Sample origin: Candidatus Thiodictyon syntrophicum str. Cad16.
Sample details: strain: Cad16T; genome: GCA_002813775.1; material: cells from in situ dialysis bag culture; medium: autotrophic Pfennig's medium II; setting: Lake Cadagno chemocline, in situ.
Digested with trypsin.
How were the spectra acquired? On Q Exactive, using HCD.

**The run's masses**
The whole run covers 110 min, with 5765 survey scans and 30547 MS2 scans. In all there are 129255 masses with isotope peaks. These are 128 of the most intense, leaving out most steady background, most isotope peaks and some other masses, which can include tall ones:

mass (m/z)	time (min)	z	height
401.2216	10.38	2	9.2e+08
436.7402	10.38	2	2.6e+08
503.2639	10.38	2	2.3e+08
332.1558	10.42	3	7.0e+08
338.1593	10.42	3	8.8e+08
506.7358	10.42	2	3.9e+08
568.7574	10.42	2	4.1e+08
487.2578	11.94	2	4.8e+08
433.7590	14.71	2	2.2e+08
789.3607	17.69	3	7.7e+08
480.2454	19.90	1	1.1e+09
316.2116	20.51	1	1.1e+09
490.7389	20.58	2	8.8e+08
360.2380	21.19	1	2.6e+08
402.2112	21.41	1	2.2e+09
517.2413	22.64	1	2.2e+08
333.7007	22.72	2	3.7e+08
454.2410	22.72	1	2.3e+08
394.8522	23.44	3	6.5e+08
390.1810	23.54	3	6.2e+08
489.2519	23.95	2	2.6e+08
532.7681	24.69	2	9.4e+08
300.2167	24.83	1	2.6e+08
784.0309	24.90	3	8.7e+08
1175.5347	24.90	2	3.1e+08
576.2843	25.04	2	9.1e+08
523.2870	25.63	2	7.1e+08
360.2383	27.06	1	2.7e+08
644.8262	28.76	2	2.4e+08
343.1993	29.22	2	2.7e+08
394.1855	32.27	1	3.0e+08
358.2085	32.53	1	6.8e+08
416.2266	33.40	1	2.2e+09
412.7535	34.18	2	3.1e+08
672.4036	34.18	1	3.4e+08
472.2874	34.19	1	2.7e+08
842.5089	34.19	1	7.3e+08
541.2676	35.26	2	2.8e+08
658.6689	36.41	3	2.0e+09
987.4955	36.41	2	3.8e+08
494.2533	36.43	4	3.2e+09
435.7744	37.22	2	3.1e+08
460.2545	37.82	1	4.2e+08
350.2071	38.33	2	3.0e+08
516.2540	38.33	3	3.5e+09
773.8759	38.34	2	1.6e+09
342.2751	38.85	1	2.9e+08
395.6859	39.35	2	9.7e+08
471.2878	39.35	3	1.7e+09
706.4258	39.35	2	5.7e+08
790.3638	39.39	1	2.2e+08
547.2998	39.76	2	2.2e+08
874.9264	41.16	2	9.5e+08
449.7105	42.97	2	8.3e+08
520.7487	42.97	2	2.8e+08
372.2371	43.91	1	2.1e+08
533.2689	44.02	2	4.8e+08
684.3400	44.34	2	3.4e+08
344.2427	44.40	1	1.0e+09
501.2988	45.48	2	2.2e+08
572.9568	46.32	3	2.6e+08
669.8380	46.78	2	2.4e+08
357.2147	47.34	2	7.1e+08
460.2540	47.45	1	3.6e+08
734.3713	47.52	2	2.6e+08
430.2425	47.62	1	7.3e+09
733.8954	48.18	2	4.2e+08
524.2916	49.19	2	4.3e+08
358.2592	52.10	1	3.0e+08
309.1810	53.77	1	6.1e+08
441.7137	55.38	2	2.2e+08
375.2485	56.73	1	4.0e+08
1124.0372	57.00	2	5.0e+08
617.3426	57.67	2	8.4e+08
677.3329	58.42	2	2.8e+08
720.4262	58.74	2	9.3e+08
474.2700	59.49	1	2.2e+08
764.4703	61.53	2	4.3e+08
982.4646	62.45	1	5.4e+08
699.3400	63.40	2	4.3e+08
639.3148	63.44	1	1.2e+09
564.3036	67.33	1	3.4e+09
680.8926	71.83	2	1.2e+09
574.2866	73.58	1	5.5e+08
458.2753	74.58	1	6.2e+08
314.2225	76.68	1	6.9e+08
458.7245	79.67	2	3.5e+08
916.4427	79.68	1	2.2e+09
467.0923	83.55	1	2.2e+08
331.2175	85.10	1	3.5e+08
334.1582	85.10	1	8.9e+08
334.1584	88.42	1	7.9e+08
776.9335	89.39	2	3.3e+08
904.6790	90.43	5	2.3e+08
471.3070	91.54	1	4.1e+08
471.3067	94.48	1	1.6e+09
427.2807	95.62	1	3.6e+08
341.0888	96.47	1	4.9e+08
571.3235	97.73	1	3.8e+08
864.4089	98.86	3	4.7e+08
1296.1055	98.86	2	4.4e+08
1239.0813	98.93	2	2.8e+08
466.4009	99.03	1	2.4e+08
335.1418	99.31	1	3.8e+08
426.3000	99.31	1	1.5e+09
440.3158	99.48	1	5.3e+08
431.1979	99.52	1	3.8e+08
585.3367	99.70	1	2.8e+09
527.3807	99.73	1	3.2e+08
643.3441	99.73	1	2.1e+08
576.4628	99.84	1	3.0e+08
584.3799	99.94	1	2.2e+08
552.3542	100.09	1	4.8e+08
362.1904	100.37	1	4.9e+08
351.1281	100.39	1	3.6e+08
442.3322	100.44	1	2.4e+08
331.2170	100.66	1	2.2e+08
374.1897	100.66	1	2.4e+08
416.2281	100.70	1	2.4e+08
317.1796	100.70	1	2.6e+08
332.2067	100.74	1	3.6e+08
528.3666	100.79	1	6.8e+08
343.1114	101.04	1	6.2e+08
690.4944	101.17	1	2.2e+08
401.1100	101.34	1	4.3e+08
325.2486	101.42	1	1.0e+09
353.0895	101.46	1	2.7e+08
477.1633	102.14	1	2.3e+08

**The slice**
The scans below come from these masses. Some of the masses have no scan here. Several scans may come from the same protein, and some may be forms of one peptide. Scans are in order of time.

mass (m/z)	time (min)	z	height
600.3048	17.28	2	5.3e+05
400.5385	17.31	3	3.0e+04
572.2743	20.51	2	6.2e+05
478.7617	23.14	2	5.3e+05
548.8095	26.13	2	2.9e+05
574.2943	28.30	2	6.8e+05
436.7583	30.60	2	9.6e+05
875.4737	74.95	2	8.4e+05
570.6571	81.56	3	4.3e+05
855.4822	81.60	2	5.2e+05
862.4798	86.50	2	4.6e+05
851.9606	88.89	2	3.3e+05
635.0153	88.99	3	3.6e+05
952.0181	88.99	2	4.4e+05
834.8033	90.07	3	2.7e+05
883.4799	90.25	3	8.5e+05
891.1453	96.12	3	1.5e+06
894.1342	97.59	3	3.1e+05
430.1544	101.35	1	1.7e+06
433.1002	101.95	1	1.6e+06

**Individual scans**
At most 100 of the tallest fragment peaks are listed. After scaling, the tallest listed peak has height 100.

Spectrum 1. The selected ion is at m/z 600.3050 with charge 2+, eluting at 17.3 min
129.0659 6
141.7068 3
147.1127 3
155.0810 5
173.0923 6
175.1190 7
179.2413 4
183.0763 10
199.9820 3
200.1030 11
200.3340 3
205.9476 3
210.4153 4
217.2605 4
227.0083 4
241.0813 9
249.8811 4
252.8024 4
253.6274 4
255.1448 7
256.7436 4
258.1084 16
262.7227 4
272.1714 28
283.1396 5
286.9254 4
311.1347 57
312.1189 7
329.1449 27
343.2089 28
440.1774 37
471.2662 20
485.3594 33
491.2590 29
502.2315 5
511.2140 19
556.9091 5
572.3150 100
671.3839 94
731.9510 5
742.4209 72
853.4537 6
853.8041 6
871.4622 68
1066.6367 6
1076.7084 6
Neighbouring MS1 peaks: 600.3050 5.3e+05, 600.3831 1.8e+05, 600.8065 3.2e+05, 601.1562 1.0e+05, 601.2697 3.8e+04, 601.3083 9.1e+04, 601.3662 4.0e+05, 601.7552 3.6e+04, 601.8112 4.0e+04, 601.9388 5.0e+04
Peptide call: EAQEAVTQAPR (almost certain, 99%)
Assignments: y5 at 572.3150; y6 at 671.3839; y7 at 742.4209; y8 at 871.4622; b3-H2O at 311.1347; b4-H2O at 440.1774; y9-H2O++ at 491.2590; y2 at 272.1714; y3 at 343.2089; b3 at 329.1449; y4 at 471.2662; b5-H2O at 511.2140; QE internal at 258.1084; AQ internal at 200.1030; b2-H2O at 183.0763; y1 at 175.1190; b3-NH3 at 312.1189; y2-NH3 at 255.1448; y8-H2O at 853.4537; a2 at 173.0923

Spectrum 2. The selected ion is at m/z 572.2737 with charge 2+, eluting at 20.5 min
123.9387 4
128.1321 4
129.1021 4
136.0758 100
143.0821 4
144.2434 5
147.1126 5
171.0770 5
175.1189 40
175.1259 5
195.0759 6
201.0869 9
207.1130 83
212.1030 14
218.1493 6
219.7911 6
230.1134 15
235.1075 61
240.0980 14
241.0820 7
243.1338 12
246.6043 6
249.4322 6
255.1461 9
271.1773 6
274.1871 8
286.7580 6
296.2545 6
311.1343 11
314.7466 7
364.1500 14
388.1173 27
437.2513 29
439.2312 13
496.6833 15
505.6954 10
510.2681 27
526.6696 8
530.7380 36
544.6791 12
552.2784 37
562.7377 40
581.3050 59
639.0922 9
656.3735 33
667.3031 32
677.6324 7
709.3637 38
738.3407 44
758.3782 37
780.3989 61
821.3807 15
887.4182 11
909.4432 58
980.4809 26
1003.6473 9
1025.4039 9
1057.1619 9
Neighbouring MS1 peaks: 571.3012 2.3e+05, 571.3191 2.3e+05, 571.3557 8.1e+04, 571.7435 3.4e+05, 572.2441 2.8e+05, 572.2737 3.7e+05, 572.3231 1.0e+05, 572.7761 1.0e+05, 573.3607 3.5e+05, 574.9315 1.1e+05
Peptide call: YAEAQAAYTR (almost certain, 99%)
Assignments: imm. Y at 136.0758; a2 at 207.1130; y7 at 780.3989; b2 at 235.1075; y5 at 581.3050; y8 at 909.4432; y1 at 175.1189; y6 at 709.3637; y4 at 510.2681; y9 at 980.4809; b3 at 364.1500; y3 at 439.2312; AE internal at 201.0869; AA internal at 143.0821
Probable co-eluting peptide: QEM[Oxidation]ADDYVR (2+, m/z 571.74): y2 at 274.1871; y3 at 437.2513; y4 at 552.2784; y5 at 667.3031; y6 at 738.3407

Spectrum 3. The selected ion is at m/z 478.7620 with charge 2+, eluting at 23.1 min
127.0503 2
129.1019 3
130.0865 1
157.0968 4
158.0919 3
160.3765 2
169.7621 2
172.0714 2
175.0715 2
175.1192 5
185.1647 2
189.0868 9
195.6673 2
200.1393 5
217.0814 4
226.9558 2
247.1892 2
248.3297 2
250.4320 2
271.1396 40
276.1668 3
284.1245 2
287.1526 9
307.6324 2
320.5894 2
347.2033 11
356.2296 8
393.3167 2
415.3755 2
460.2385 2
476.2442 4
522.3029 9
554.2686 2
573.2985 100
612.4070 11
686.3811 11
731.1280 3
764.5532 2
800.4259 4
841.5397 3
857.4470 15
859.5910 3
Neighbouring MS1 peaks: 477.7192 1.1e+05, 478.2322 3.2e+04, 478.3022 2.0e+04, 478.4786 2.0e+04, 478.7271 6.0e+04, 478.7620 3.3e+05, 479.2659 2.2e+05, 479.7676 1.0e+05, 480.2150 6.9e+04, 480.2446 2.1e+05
Peptide call: VGNLPEATR (almost certain, 99%)
Assignments: y5 at 573.2985; b3 at 271.1396; y8 at 857.4470; y6 at 686.3811; y3 at 347.2033; y5++ at 287.1526; y1 at 175.1192; y7 at 800.4259; b2 at 157.0968; y4 at 476.2442; y2 at 276.1668; y1-NH3 at 158.0919; a2 at 129.1019; GN internal at 172.0714

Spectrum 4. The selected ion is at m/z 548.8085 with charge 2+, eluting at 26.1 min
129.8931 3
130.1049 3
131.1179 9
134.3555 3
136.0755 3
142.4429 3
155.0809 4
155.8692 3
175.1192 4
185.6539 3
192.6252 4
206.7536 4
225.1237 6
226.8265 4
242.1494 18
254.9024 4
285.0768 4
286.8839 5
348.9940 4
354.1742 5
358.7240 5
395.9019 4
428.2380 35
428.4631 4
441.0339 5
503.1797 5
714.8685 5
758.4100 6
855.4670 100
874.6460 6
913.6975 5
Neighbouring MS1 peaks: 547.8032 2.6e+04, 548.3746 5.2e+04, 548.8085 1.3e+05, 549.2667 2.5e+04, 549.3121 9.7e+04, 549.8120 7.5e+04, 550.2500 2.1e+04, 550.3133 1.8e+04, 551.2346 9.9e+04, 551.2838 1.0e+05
Peptide call: LQPGAQEVVR (about even, 60%)
Assignments: y8 at 855.4670; y8++ at 428.2380; b2 at 242.1494; y7 at 758.4100; b2-NH3 at 225.1237; QPGA internal at 354.1742; PG internal at 155.0809; y1 at 175.1192

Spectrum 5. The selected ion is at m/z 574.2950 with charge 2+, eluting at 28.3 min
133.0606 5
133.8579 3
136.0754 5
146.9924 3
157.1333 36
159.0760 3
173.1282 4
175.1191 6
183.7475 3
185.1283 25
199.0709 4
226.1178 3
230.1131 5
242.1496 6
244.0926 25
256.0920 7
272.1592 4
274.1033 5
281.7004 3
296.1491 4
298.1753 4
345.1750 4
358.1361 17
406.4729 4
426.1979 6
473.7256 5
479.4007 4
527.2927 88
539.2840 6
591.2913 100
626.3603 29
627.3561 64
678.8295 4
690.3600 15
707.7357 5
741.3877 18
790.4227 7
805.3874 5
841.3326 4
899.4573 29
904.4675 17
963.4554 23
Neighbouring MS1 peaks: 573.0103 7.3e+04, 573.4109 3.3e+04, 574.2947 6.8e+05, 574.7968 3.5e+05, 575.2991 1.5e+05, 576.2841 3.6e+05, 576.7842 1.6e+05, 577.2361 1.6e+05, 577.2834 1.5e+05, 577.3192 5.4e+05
Peptide call: LAGTDVPTAM[Oxidation]R (almost certain, 99%)
Assignments: y5 at 591.2913; y5-CH4SO at 527.2927; a2 at 157.1333; y9-CH4SO at 899.4573; y6-CH4SO at 626.3603; b2 at 185.1283; y9 at 963.4554; y7-CH4SO at 741.3877; y6 at 690.3600; GTD-H2O internal at 256.0920; b3 at 242.1496; b6-H2O at 539.2840; y1 at 175.1191; y7 at 805.3874; GTD internal at 274.1033; AGT internal at 230.1131; VPT internal at 298.1753; y5++ at 296.1491

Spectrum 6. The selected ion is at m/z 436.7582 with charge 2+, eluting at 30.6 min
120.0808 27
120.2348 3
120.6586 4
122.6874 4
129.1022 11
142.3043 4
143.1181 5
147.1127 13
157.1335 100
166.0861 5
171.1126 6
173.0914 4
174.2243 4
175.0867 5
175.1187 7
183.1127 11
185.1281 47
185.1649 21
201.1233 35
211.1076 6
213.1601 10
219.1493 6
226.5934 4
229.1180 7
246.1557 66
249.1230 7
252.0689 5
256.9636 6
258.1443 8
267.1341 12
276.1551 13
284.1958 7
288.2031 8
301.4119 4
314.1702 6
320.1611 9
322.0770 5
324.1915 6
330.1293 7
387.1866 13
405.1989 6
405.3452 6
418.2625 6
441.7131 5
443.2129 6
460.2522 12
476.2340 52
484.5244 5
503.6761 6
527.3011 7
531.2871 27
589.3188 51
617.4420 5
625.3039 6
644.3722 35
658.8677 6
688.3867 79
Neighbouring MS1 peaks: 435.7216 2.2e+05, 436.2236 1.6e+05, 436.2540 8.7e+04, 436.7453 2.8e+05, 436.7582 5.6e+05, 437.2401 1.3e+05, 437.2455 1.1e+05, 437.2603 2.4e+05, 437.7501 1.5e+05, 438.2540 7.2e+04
Peptide call: ALVLAEEK (almost certain, 99%)
Assignments: a2 at 157.1335; y6 at 688.3867; y4 at 476.2340; y5 at 589.3188; b2 at 185.1281; LV-CO internal at 185.1649; y2 at 276.1551; y3-H2O at 387.1866; y1 at 147.1127; y1-H2O at 129.1022; LV internal at 213.1601; y2-H2O at 258.1443; AEE internal at 330.1293; b3 at 284.1958; LAEE internal at 443.2129; y3 at 405.1989; LAE internal at 314.1702

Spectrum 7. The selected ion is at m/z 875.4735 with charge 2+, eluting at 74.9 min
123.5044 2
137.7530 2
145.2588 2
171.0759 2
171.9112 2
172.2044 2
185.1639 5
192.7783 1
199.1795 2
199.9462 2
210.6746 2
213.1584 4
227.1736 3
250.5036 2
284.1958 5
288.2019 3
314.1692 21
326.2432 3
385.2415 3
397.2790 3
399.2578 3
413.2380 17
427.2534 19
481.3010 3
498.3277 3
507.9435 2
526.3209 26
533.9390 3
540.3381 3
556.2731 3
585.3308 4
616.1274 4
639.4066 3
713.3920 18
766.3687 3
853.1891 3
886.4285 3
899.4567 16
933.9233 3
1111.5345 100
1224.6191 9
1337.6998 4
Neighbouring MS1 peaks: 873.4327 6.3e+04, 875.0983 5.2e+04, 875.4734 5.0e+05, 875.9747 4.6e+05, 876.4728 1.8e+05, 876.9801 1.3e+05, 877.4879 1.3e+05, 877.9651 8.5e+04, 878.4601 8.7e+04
Peptide call: VIAELIPDADQPAELR (almost certain, 99%)
Assignments: y10 at 1111.5345; b5 at 526.3209; IAE internal at 314.1692; IAEL internal at 427.2534; y6 at 713.3920; b4 at 413.2380; y8 at 899.4567; y11 at 1224.6191; a2 at 185.1639; b3 at 284.1958; b2 at 213.1584; y12 at 1337.6998; y5 at 585.3308; y10++ at 556.2731; LI internal at 227.1736; y2 at 288.2019; a4 at 385.2415; a5 at 498.3277; b6 at 639.4066; LI-CO internal at 199.1795

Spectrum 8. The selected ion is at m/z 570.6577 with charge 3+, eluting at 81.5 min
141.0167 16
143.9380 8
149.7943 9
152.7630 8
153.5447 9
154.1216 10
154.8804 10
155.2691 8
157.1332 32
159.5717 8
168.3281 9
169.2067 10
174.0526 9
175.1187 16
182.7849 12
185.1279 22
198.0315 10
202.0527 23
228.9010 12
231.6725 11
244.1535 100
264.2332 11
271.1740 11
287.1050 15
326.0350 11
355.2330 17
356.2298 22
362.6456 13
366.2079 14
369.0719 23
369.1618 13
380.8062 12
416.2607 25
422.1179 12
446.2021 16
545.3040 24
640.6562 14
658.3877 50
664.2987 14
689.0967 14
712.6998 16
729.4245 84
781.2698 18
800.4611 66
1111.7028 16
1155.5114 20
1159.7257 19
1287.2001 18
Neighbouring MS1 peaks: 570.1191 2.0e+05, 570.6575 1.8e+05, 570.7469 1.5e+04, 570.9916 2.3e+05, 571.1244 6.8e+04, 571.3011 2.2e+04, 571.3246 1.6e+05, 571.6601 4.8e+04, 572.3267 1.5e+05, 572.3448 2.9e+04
Peptide call: ALIGLDQQAAALEQLR (almost certain, 99%)
Assignments: y6 at 729.4245; y7 at 800.4611; y5 at 658.3877; a2 at 157.1332; y3 at 416.2607; y4 at 545.3040; b2 at 185.1279; b4 at 355.2330; y1 at 175.1187; y2-NH3 at 271.1740

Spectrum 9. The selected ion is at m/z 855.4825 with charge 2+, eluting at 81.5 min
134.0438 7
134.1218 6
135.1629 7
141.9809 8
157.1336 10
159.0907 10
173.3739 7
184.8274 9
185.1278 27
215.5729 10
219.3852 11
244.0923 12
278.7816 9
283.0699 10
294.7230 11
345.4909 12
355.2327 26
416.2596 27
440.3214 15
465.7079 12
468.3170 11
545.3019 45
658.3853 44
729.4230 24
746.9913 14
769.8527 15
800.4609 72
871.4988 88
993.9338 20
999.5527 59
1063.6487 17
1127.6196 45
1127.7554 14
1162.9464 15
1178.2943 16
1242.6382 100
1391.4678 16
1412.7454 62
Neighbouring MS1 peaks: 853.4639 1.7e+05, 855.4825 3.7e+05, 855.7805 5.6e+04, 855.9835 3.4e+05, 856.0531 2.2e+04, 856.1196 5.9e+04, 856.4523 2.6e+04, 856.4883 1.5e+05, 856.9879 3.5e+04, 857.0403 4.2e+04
The same neutral mass as scan 8, at another charge and at about the same time. The peaks in common include scan 8's b2, b4, y3, y4, y5, y6 and y7.
Peptide call: ALIGLDQQAAALEQLR (almost certain, 99%)
Assignments: y11 at 1242.6382; y8 at 871.4988; y7 at 800.4609; y13 at 1412.7454; y9 at 999.5527; y4 at 545.3019; y10 at 1127.6196; y5 at 658.3853; b2 at 185.1278; y3 at 416.2596; b4 at 355.2327; y6 at 729.4230; a5 at 440.3214; DQ internal at 244.0923; b5 at 468.3170; a2 at 157.1336

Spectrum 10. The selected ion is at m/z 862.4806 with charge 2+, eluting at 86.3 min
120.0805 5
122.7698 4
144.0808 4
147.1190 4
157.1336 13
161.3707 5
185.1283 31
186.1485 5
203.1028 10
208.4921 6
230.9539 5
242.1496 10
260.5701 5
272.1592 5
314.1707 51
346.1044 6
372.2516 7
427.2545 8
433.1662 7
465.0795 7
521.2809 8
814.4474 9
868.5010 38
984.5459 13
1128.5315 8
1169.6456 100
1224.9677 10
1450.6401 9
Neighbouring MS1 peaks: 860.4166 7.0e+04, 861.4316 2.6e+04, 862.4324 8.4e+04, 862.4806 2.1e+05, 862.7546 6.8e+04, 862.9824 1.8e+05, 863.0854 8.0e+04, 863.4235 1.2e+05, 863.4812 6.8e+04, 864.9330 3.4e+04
Peptide call: ALELQPGFPGAALNLGR (highly likely, 90%)
Assignments: y12 at 1169.6456; b3 at 314.1707; y9 at 868.5010; b2 at 185.1283; a2 at 157.1336; LQ internal at 242.1496; b4 at 427.2545; imm. F at 120.0805

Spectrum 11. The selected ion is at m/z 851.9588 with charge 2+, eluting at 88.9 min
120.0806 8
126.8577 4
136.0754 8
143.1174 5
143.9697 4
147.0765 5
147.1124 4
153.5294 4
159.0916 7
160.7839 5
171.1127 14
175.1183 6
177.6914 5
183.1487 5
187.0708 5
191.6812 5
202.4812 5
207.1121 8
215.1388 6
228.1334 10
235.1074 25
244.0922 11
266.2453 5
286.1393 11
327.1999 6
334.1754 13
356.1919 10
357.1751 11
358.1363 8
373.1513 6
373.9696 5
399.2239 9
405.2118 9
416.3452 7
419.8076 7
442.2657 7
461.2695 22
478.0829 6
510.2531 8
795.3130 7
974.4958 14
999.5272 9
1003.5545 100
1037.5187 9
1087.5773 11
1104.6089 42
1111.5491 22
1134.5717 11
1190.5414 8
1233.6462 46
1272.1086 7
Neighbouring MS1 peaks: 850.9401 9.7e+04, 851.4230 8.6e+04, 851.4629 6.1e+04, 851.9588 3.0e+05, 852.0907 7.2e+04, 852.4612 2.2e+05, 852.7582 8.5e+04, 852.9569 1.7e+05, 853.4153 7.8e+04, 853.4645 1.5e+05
Peptide call: LGLDAETPFNALSGGLK (highly likely, 90%)
Assignments: y10 at 1003.5545; y12 at 1233.6462; y11 at 1104.6089; y5 at 461.2695; b11-H2O at 1111.5491; b2 at 171.1127; y11-NH3 at 1087.5773; GLD internal at 286.1393; GLDA internal at 357.1751; GGL internal at 228.1334; b4 at 399.2239; imm. F at 120.0806; a2 at 143.1174; DA internal at 187.0708; y1 at 147.1124

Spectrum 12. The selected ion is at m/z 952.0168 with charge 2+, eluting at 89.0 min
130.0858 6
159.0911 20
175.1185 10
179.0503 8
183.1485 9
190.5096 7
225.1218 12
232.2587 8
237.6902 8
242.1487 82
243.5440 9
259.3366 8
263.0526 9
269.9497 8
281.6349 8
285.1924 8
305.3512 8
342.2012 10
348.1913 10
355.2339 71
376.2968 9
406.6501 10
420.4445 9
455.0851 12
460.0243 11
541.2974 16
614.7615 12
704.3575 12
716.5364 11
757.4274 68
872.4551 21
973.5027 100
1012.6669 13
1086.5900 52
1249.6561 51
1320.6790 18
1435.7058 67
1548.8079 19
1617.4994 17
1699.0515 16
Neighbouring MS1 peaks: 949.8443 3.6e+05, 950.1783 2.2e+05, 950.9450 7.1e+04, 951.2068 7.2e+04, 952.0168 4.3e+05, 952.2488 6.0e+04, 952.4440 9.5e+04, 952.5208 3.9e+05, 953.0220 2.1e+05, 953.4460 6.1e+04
Peptide call: LQLIDAYLTDGQAAAALR (almost certain, 99%)
Assignments: y10 at 973.5027; b2 at 242.1487; b3 at 355.2339; y8 at 757.4274; y14 at 1435.7058; y11 at 1086.5900; y12 at 1249.6561; y9 at 872.4551; y15 at 1548.8079; y13 at 1320.6790; b2-NH3 at 225.1218; AYL internal at 348.1913; LID internal at 342.2012; y1 at 175.1185

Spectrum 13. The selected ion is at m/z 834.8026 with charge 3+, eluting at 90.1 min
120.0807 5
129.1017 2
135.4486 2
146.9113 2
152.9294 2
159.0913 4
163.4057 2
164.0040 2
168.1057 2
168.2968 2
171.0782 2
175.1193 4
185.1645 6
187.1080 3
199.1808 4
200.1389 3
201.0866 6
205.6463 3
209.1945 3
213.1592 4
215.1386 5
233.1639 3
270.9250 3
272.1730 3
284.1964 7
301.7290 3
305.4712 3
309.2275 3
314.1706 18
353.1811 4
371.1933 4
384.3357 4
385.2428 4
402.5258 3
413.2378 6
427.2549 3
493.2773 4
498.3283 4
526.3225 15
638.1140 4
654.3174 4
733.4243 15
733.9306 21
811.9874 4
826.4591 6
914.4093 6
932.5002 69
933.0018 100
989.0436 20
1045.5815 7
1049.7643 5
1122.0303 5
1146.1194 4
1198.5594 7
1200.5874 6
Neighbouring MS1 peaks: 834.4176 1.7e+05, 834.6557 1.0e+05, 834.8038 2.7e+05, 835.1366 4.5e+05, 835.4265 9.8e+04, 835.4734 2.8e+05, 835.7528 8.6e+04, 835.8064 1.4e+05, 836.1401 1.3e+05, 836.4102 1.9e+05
Relative to scan 7, this peptide measures about 752.45 Da heavier. Recurring here: scan 7's b2, b3, b4 and b5. Shifted by that mass, divided by the ion's charge: scan 7's y10++ to 932.5002 (y17++ here).
Peptide call: VIAELIPDADQPAELRAEVLALR (highly likely, 90%)
Assignments: y17++ M+1 at 933.0018; y17++ at 932.5002; y13++ M+1 at 733.9306; y18++ at 989.0436; IAE internal at 314.1706; y13++ at 733.4243; b5 at 526.3225; b3 at 284.1964; y19++ at 1045.5815; b4 at 413.2378; y15++ at 826.4591; a2 at 185.1645; a5 at 498.3283; y1 at 175.1193; a4 at 385.2428; b2 at 213.1592; IAEL internal at 427.2549

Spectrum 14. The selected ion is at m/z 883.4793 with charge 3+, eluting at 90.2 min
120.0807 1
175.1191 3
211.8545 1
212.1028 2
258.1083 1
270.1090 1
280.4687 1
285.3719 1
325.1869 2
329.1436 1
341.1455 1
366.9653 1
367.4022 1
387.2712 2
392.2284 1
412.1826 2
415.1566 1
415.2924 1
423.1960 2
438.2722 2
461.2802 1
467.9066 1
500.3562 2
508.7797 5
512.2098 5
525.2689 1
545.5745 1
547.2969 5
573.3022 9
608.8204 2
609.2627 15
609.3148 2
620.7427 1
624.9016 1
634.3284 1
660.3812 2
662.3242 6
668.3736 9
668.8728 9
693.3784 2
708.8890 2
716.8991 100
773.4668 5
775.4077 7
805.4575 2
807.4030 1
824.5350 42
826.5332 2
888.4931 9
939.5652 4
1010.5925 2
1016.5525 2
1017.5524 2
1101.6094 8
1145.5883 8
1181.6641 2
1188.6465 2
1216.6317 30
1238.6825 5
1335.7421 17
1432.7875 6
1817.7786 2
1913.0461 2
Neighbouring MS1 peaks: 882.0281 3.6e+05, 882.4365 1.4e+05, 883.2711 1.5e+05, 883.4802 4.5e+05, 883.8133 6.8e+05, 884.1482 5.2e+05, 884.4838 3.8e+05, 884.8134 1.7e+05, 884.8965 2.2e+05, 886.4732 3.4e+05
Peptide call: DPGAALHLLQEAPPGGNADPNLLLVR (almost certain, 99%)
Assignments: y14++ at 716.8991; y7 at 824.5350; b12 at 1216.6317; y13 at 1335.7421; y13++ M+1 at 668.8728; y13++ at 668.3736; b11++ at 573.3022; b9 at 888.4931; b11 at 1145.5883; b8 at 775.4077; y14 at 1432.7875; b7 at 662.3242; b10++ at 508.7797; y12 at 1238.6825; PGGNAD internal at 512.2098; PGAALH internal at 547.2969; y8 at 939.5652; y1 at 175.1191; PN internal at 212.1028; b10 M+1 at 1017.5524; y11 at 1181.6641; b10 at 1016.5525; y3 at 387.2712; y4 at 500.3562; y9 at 1010.5925; PPGGN internal at 423.1960; b12++ at 608.8204; b5 at 412.1826; PNL internal at 325.1869; PNLL internal at 438.2722; QE internal at 258.1083; QEA internal at 329.1436; b3 at 270.1090; a7 at 634.3284; b4 at 341.1455; b6 at 525.2689; y8-H2O++ at 461.2802

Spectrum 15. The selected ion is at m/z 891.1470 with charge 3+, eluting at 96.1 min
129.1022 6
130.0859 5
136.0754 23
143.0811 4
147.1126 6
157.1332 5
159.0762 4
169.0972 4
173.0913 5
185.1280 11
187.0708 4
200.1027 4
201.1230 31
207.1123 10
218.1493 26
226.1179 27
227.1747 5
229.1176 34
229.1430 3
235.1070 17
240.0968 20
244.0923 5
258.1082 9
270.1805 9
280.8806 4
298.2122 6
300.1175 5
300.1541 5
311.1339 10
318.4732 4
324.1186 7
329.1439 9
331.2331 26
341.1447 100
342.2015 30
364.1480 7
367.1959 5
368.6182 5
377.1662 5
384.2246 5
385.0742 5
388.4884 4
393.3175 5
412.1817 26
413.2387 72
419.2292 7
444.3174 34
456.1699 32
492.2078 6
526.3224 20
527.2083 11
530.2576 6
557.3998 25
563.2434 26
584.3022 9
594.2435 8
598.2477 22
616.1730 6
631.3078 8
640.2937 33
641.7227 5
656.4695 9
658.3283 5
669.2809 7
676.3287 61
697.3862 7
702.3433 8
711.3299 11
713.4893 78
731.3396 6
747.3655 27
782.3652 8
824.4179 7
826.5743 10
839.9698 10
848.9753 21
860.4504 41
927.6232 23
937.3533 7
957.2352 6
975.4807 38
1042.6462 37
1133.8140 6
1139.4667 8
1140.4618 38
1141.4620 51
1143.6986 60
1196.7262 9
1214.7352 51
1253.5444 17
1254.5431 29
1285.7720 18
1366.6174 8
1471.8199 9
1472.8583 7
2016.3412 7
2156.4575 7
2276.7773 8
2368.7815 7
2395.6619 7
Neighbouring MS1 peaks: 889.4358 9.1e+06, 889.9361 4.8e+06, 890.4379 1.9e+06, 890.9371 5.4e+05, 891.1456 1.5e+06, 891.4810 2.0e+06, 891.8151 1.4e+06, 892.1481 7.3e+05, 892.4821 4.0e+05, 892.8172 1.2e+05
Peptide call: YAEQALALDPQDAAATDTLGVLLLAK (almost certain, 99%)
Assignments: DPQ internal at 341.1447; y7 at 713.4893; LALD internal at 413.2387; b6 at 676.3287; y11 at 1143.6986; y12 at 1214.7352; b8 at 860.4504; b9 at 975.4807; y10 at 1042.6462; y4 at 444.3174; LD internal at 229.1176; DPQD internal at 456.1699; y2-NH3 at 201.1230; b7 at 747.3655; PQ internal at 226.1179; PQDA internal at 412.1817; y3 at 331.2331; y2 at 218.1493; b5 at 563.2434; y5 at 557.3998; y9 at 927.6232; imm. Y at 136.0754; y17++ at 848.9753; EQ-H2O internal at 240.0968; y13 at 1285.7720; b2 at 235.1070; AL internal at 185.1280; a2 at 207.1123; AEQ-H2O internal at 311.1339; y8 at 826.5743; y17-H2O++ at 839.9698; AEQ internal at 329.1439; y6 at 656.4695; LGV internal at 270.1805; y12-H2O at 1196.7262; EQ internal at 258.1082; b3 at 364.1480; y1-H2O at 129.1022; y1 at 147.1126; LAL internal at 298.2122; b4 at 492.2078; AL-CO internal at 157.1332; LL internal at 227.1747; QALA internal at 384.2246; y1-NH3 at 130.0859; ALD internal at 300.1541; QD internal at 244.0923; AT internal at 173.0913; QA internal at 200.1027; AA internal at 143.0811; DA-CO internal at 159.0762; DA internal at 187.0708

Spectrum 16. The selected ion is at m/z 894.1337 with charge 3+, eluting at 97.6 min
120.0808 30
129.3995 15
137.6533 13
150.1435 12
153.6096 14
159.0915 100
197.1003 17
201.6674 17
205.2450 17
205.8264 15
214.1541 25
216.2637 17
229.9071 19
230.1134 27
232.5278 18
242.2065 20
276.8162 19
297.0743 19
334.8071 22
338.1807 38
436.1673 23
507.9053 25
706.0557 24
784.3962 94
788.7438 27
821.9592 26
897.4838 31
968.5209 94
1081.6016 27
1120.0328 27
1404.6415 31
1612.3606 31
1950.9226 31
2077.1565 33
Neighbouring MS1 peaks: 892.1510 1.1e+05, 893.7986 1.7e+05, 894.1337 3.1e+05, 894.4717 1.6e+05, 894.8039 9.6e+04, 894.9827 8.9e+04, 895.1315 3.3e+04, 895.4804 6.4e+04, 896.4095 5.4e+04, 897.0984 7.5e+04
Peptide call: QLLTSAATAGSDPGAAWLALGFLEYR picked at isotope +1 (about even, 60%)
Assignments: imm. W at 159.0915; y6 at 784.3962; y8 at 968.5209; y2 at 338.1807; y7 at 897.4838; imm. F at 120.0808; y9 at 1081.6016; SAA internal at 230.1134; a2 at 214.1541

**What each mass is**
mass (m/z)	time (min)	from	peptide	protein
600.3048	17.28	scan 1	EAQEAVTQAPR	Ancillary SecYEG translocon subunit/Cell division coordinator CpoB TPR domain-containing protein (A0A2K8U947)
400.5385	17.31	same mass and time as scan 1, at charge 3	EAQEAVTQAPR	Ancillary SecYEG translocon subunit/Cell division coordinator CpoB TPR domain-containing protein (A0A2K8U947)
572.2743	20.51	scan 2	YAEAQAAYTR	Ancillary SecYEG translocon subunit/Cell division coordinator CpoB TPR domain-containing protein (A0A2K8U947)
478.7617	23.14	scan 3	VGNLPEATR	Ancillary SecYEG translocon subunit/Cell division coordinator CpoB TPR domain-containing protein (A0A2K8U947)
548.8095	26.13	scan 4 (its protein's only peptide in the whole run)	LQPGAQEVVR (uncertain)	VWA domain-containing protein (A0A2K8U4B7), if the peptide is right (rests on one peptide)
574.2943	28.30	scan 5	LAGTDVPTAM[Oxidation]R	Ancillary SecYEG translocon subunit/Cell division coordinator CpoB TPR domain-containing protein (A0A2K8U947)
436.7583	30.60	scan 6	ALVLAEEK	Ancillary SecYEG translocon subunit/Cell division coordinator CpoB TPR domain-containing protein (A0A2K8U947)
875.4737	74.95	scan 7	VIAELIPDADQPAELR	Ancillary SecYEG translocon subunit/Cell division coordinator CpoB TPR domain-containing protein (A0A2K8U947)
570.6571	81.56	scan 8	ALIGLDQQAAALEQLR	Ancillary SecYEG translocon subunit/Cell division coordinator CpoB TPR domain-containing protein (A0A2K8U947)
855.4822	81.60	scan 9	ALIGLDQQAAALEQLR	Ancillary SecYEG translocon subunit/Cell division coordinator CpoB TPR domain-containing protein (A0A2K8U947)
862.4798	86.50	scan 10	ALELQPGFPGAALNLGR	Ancillary SecYEG translocon subunit/Cell division coordinator CpoB TPR domain-containing protein (A0A2K8U947)
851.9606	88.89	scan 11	LGLDAETPFNALSGGLK	uup
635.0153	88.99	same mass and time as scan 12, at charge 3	LQLIDAYLTDGQAAAALR	Ancillary SecYEG translocon subunit/Cell division coordinator CpoB TPR domain-containing protein (A0A2K8U947)
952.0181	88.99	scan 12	LQLIDAYLTDGQAAAALR	Ancillary SecYEG translocon subunit/Cell division coordinator CpoB TPR domain-containing protein (A0A2K8U947)
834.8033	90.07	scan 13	VIAELIPDADQPAELRAEVLALR	Ancillary SecYEG translocon subunit/Cell division coordinator CpoB TPR domain-containing protein (A0A2K8U947)
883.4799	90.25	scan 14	DPGAALHLLQEAPPGGNADPNLLLVR	Ancillary SecYEG translocon subunit/Cell division coordinator CpoB TPR domain-containing protein (A0A2K8U947)
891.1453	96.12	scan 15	YAEQALALDPQDAAATDTLGVLLLAK	Ancillary SecYEG translocon subunit/Cell division coordinator CpoB TPR domain-containing protein (A0A2K8U947)
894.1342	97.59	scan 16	QLLTSAATAGSDPGAAWLALGFLEYR picked at isotope +1 (uncertain)	Ancillary SecYEG translocon subunit/Cell division coordinator CpoB TPR domain-containing protein (A0A2K8U947), if the peptide is right
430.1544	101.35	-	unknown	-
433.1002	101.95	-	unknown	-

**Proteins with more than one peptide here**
- Scans 1, 2, 3, 5, 6, 7, 8, 9, 10, 12, 13, 14 and 15: 12 peptides of Ancillary SecYEG translocon subunit/Cell division coordinator CpoB TPR domain-containing protein (THSYN_14810, A0A2K8U947, Candidatus Thiodictyon). These scans cover residues 121-143, 221-230, 384-399, 404-414, 447-475, 503-519, 594-619, 754-770 and 838-863 of its 930 residues. Scan 16 may belong here too.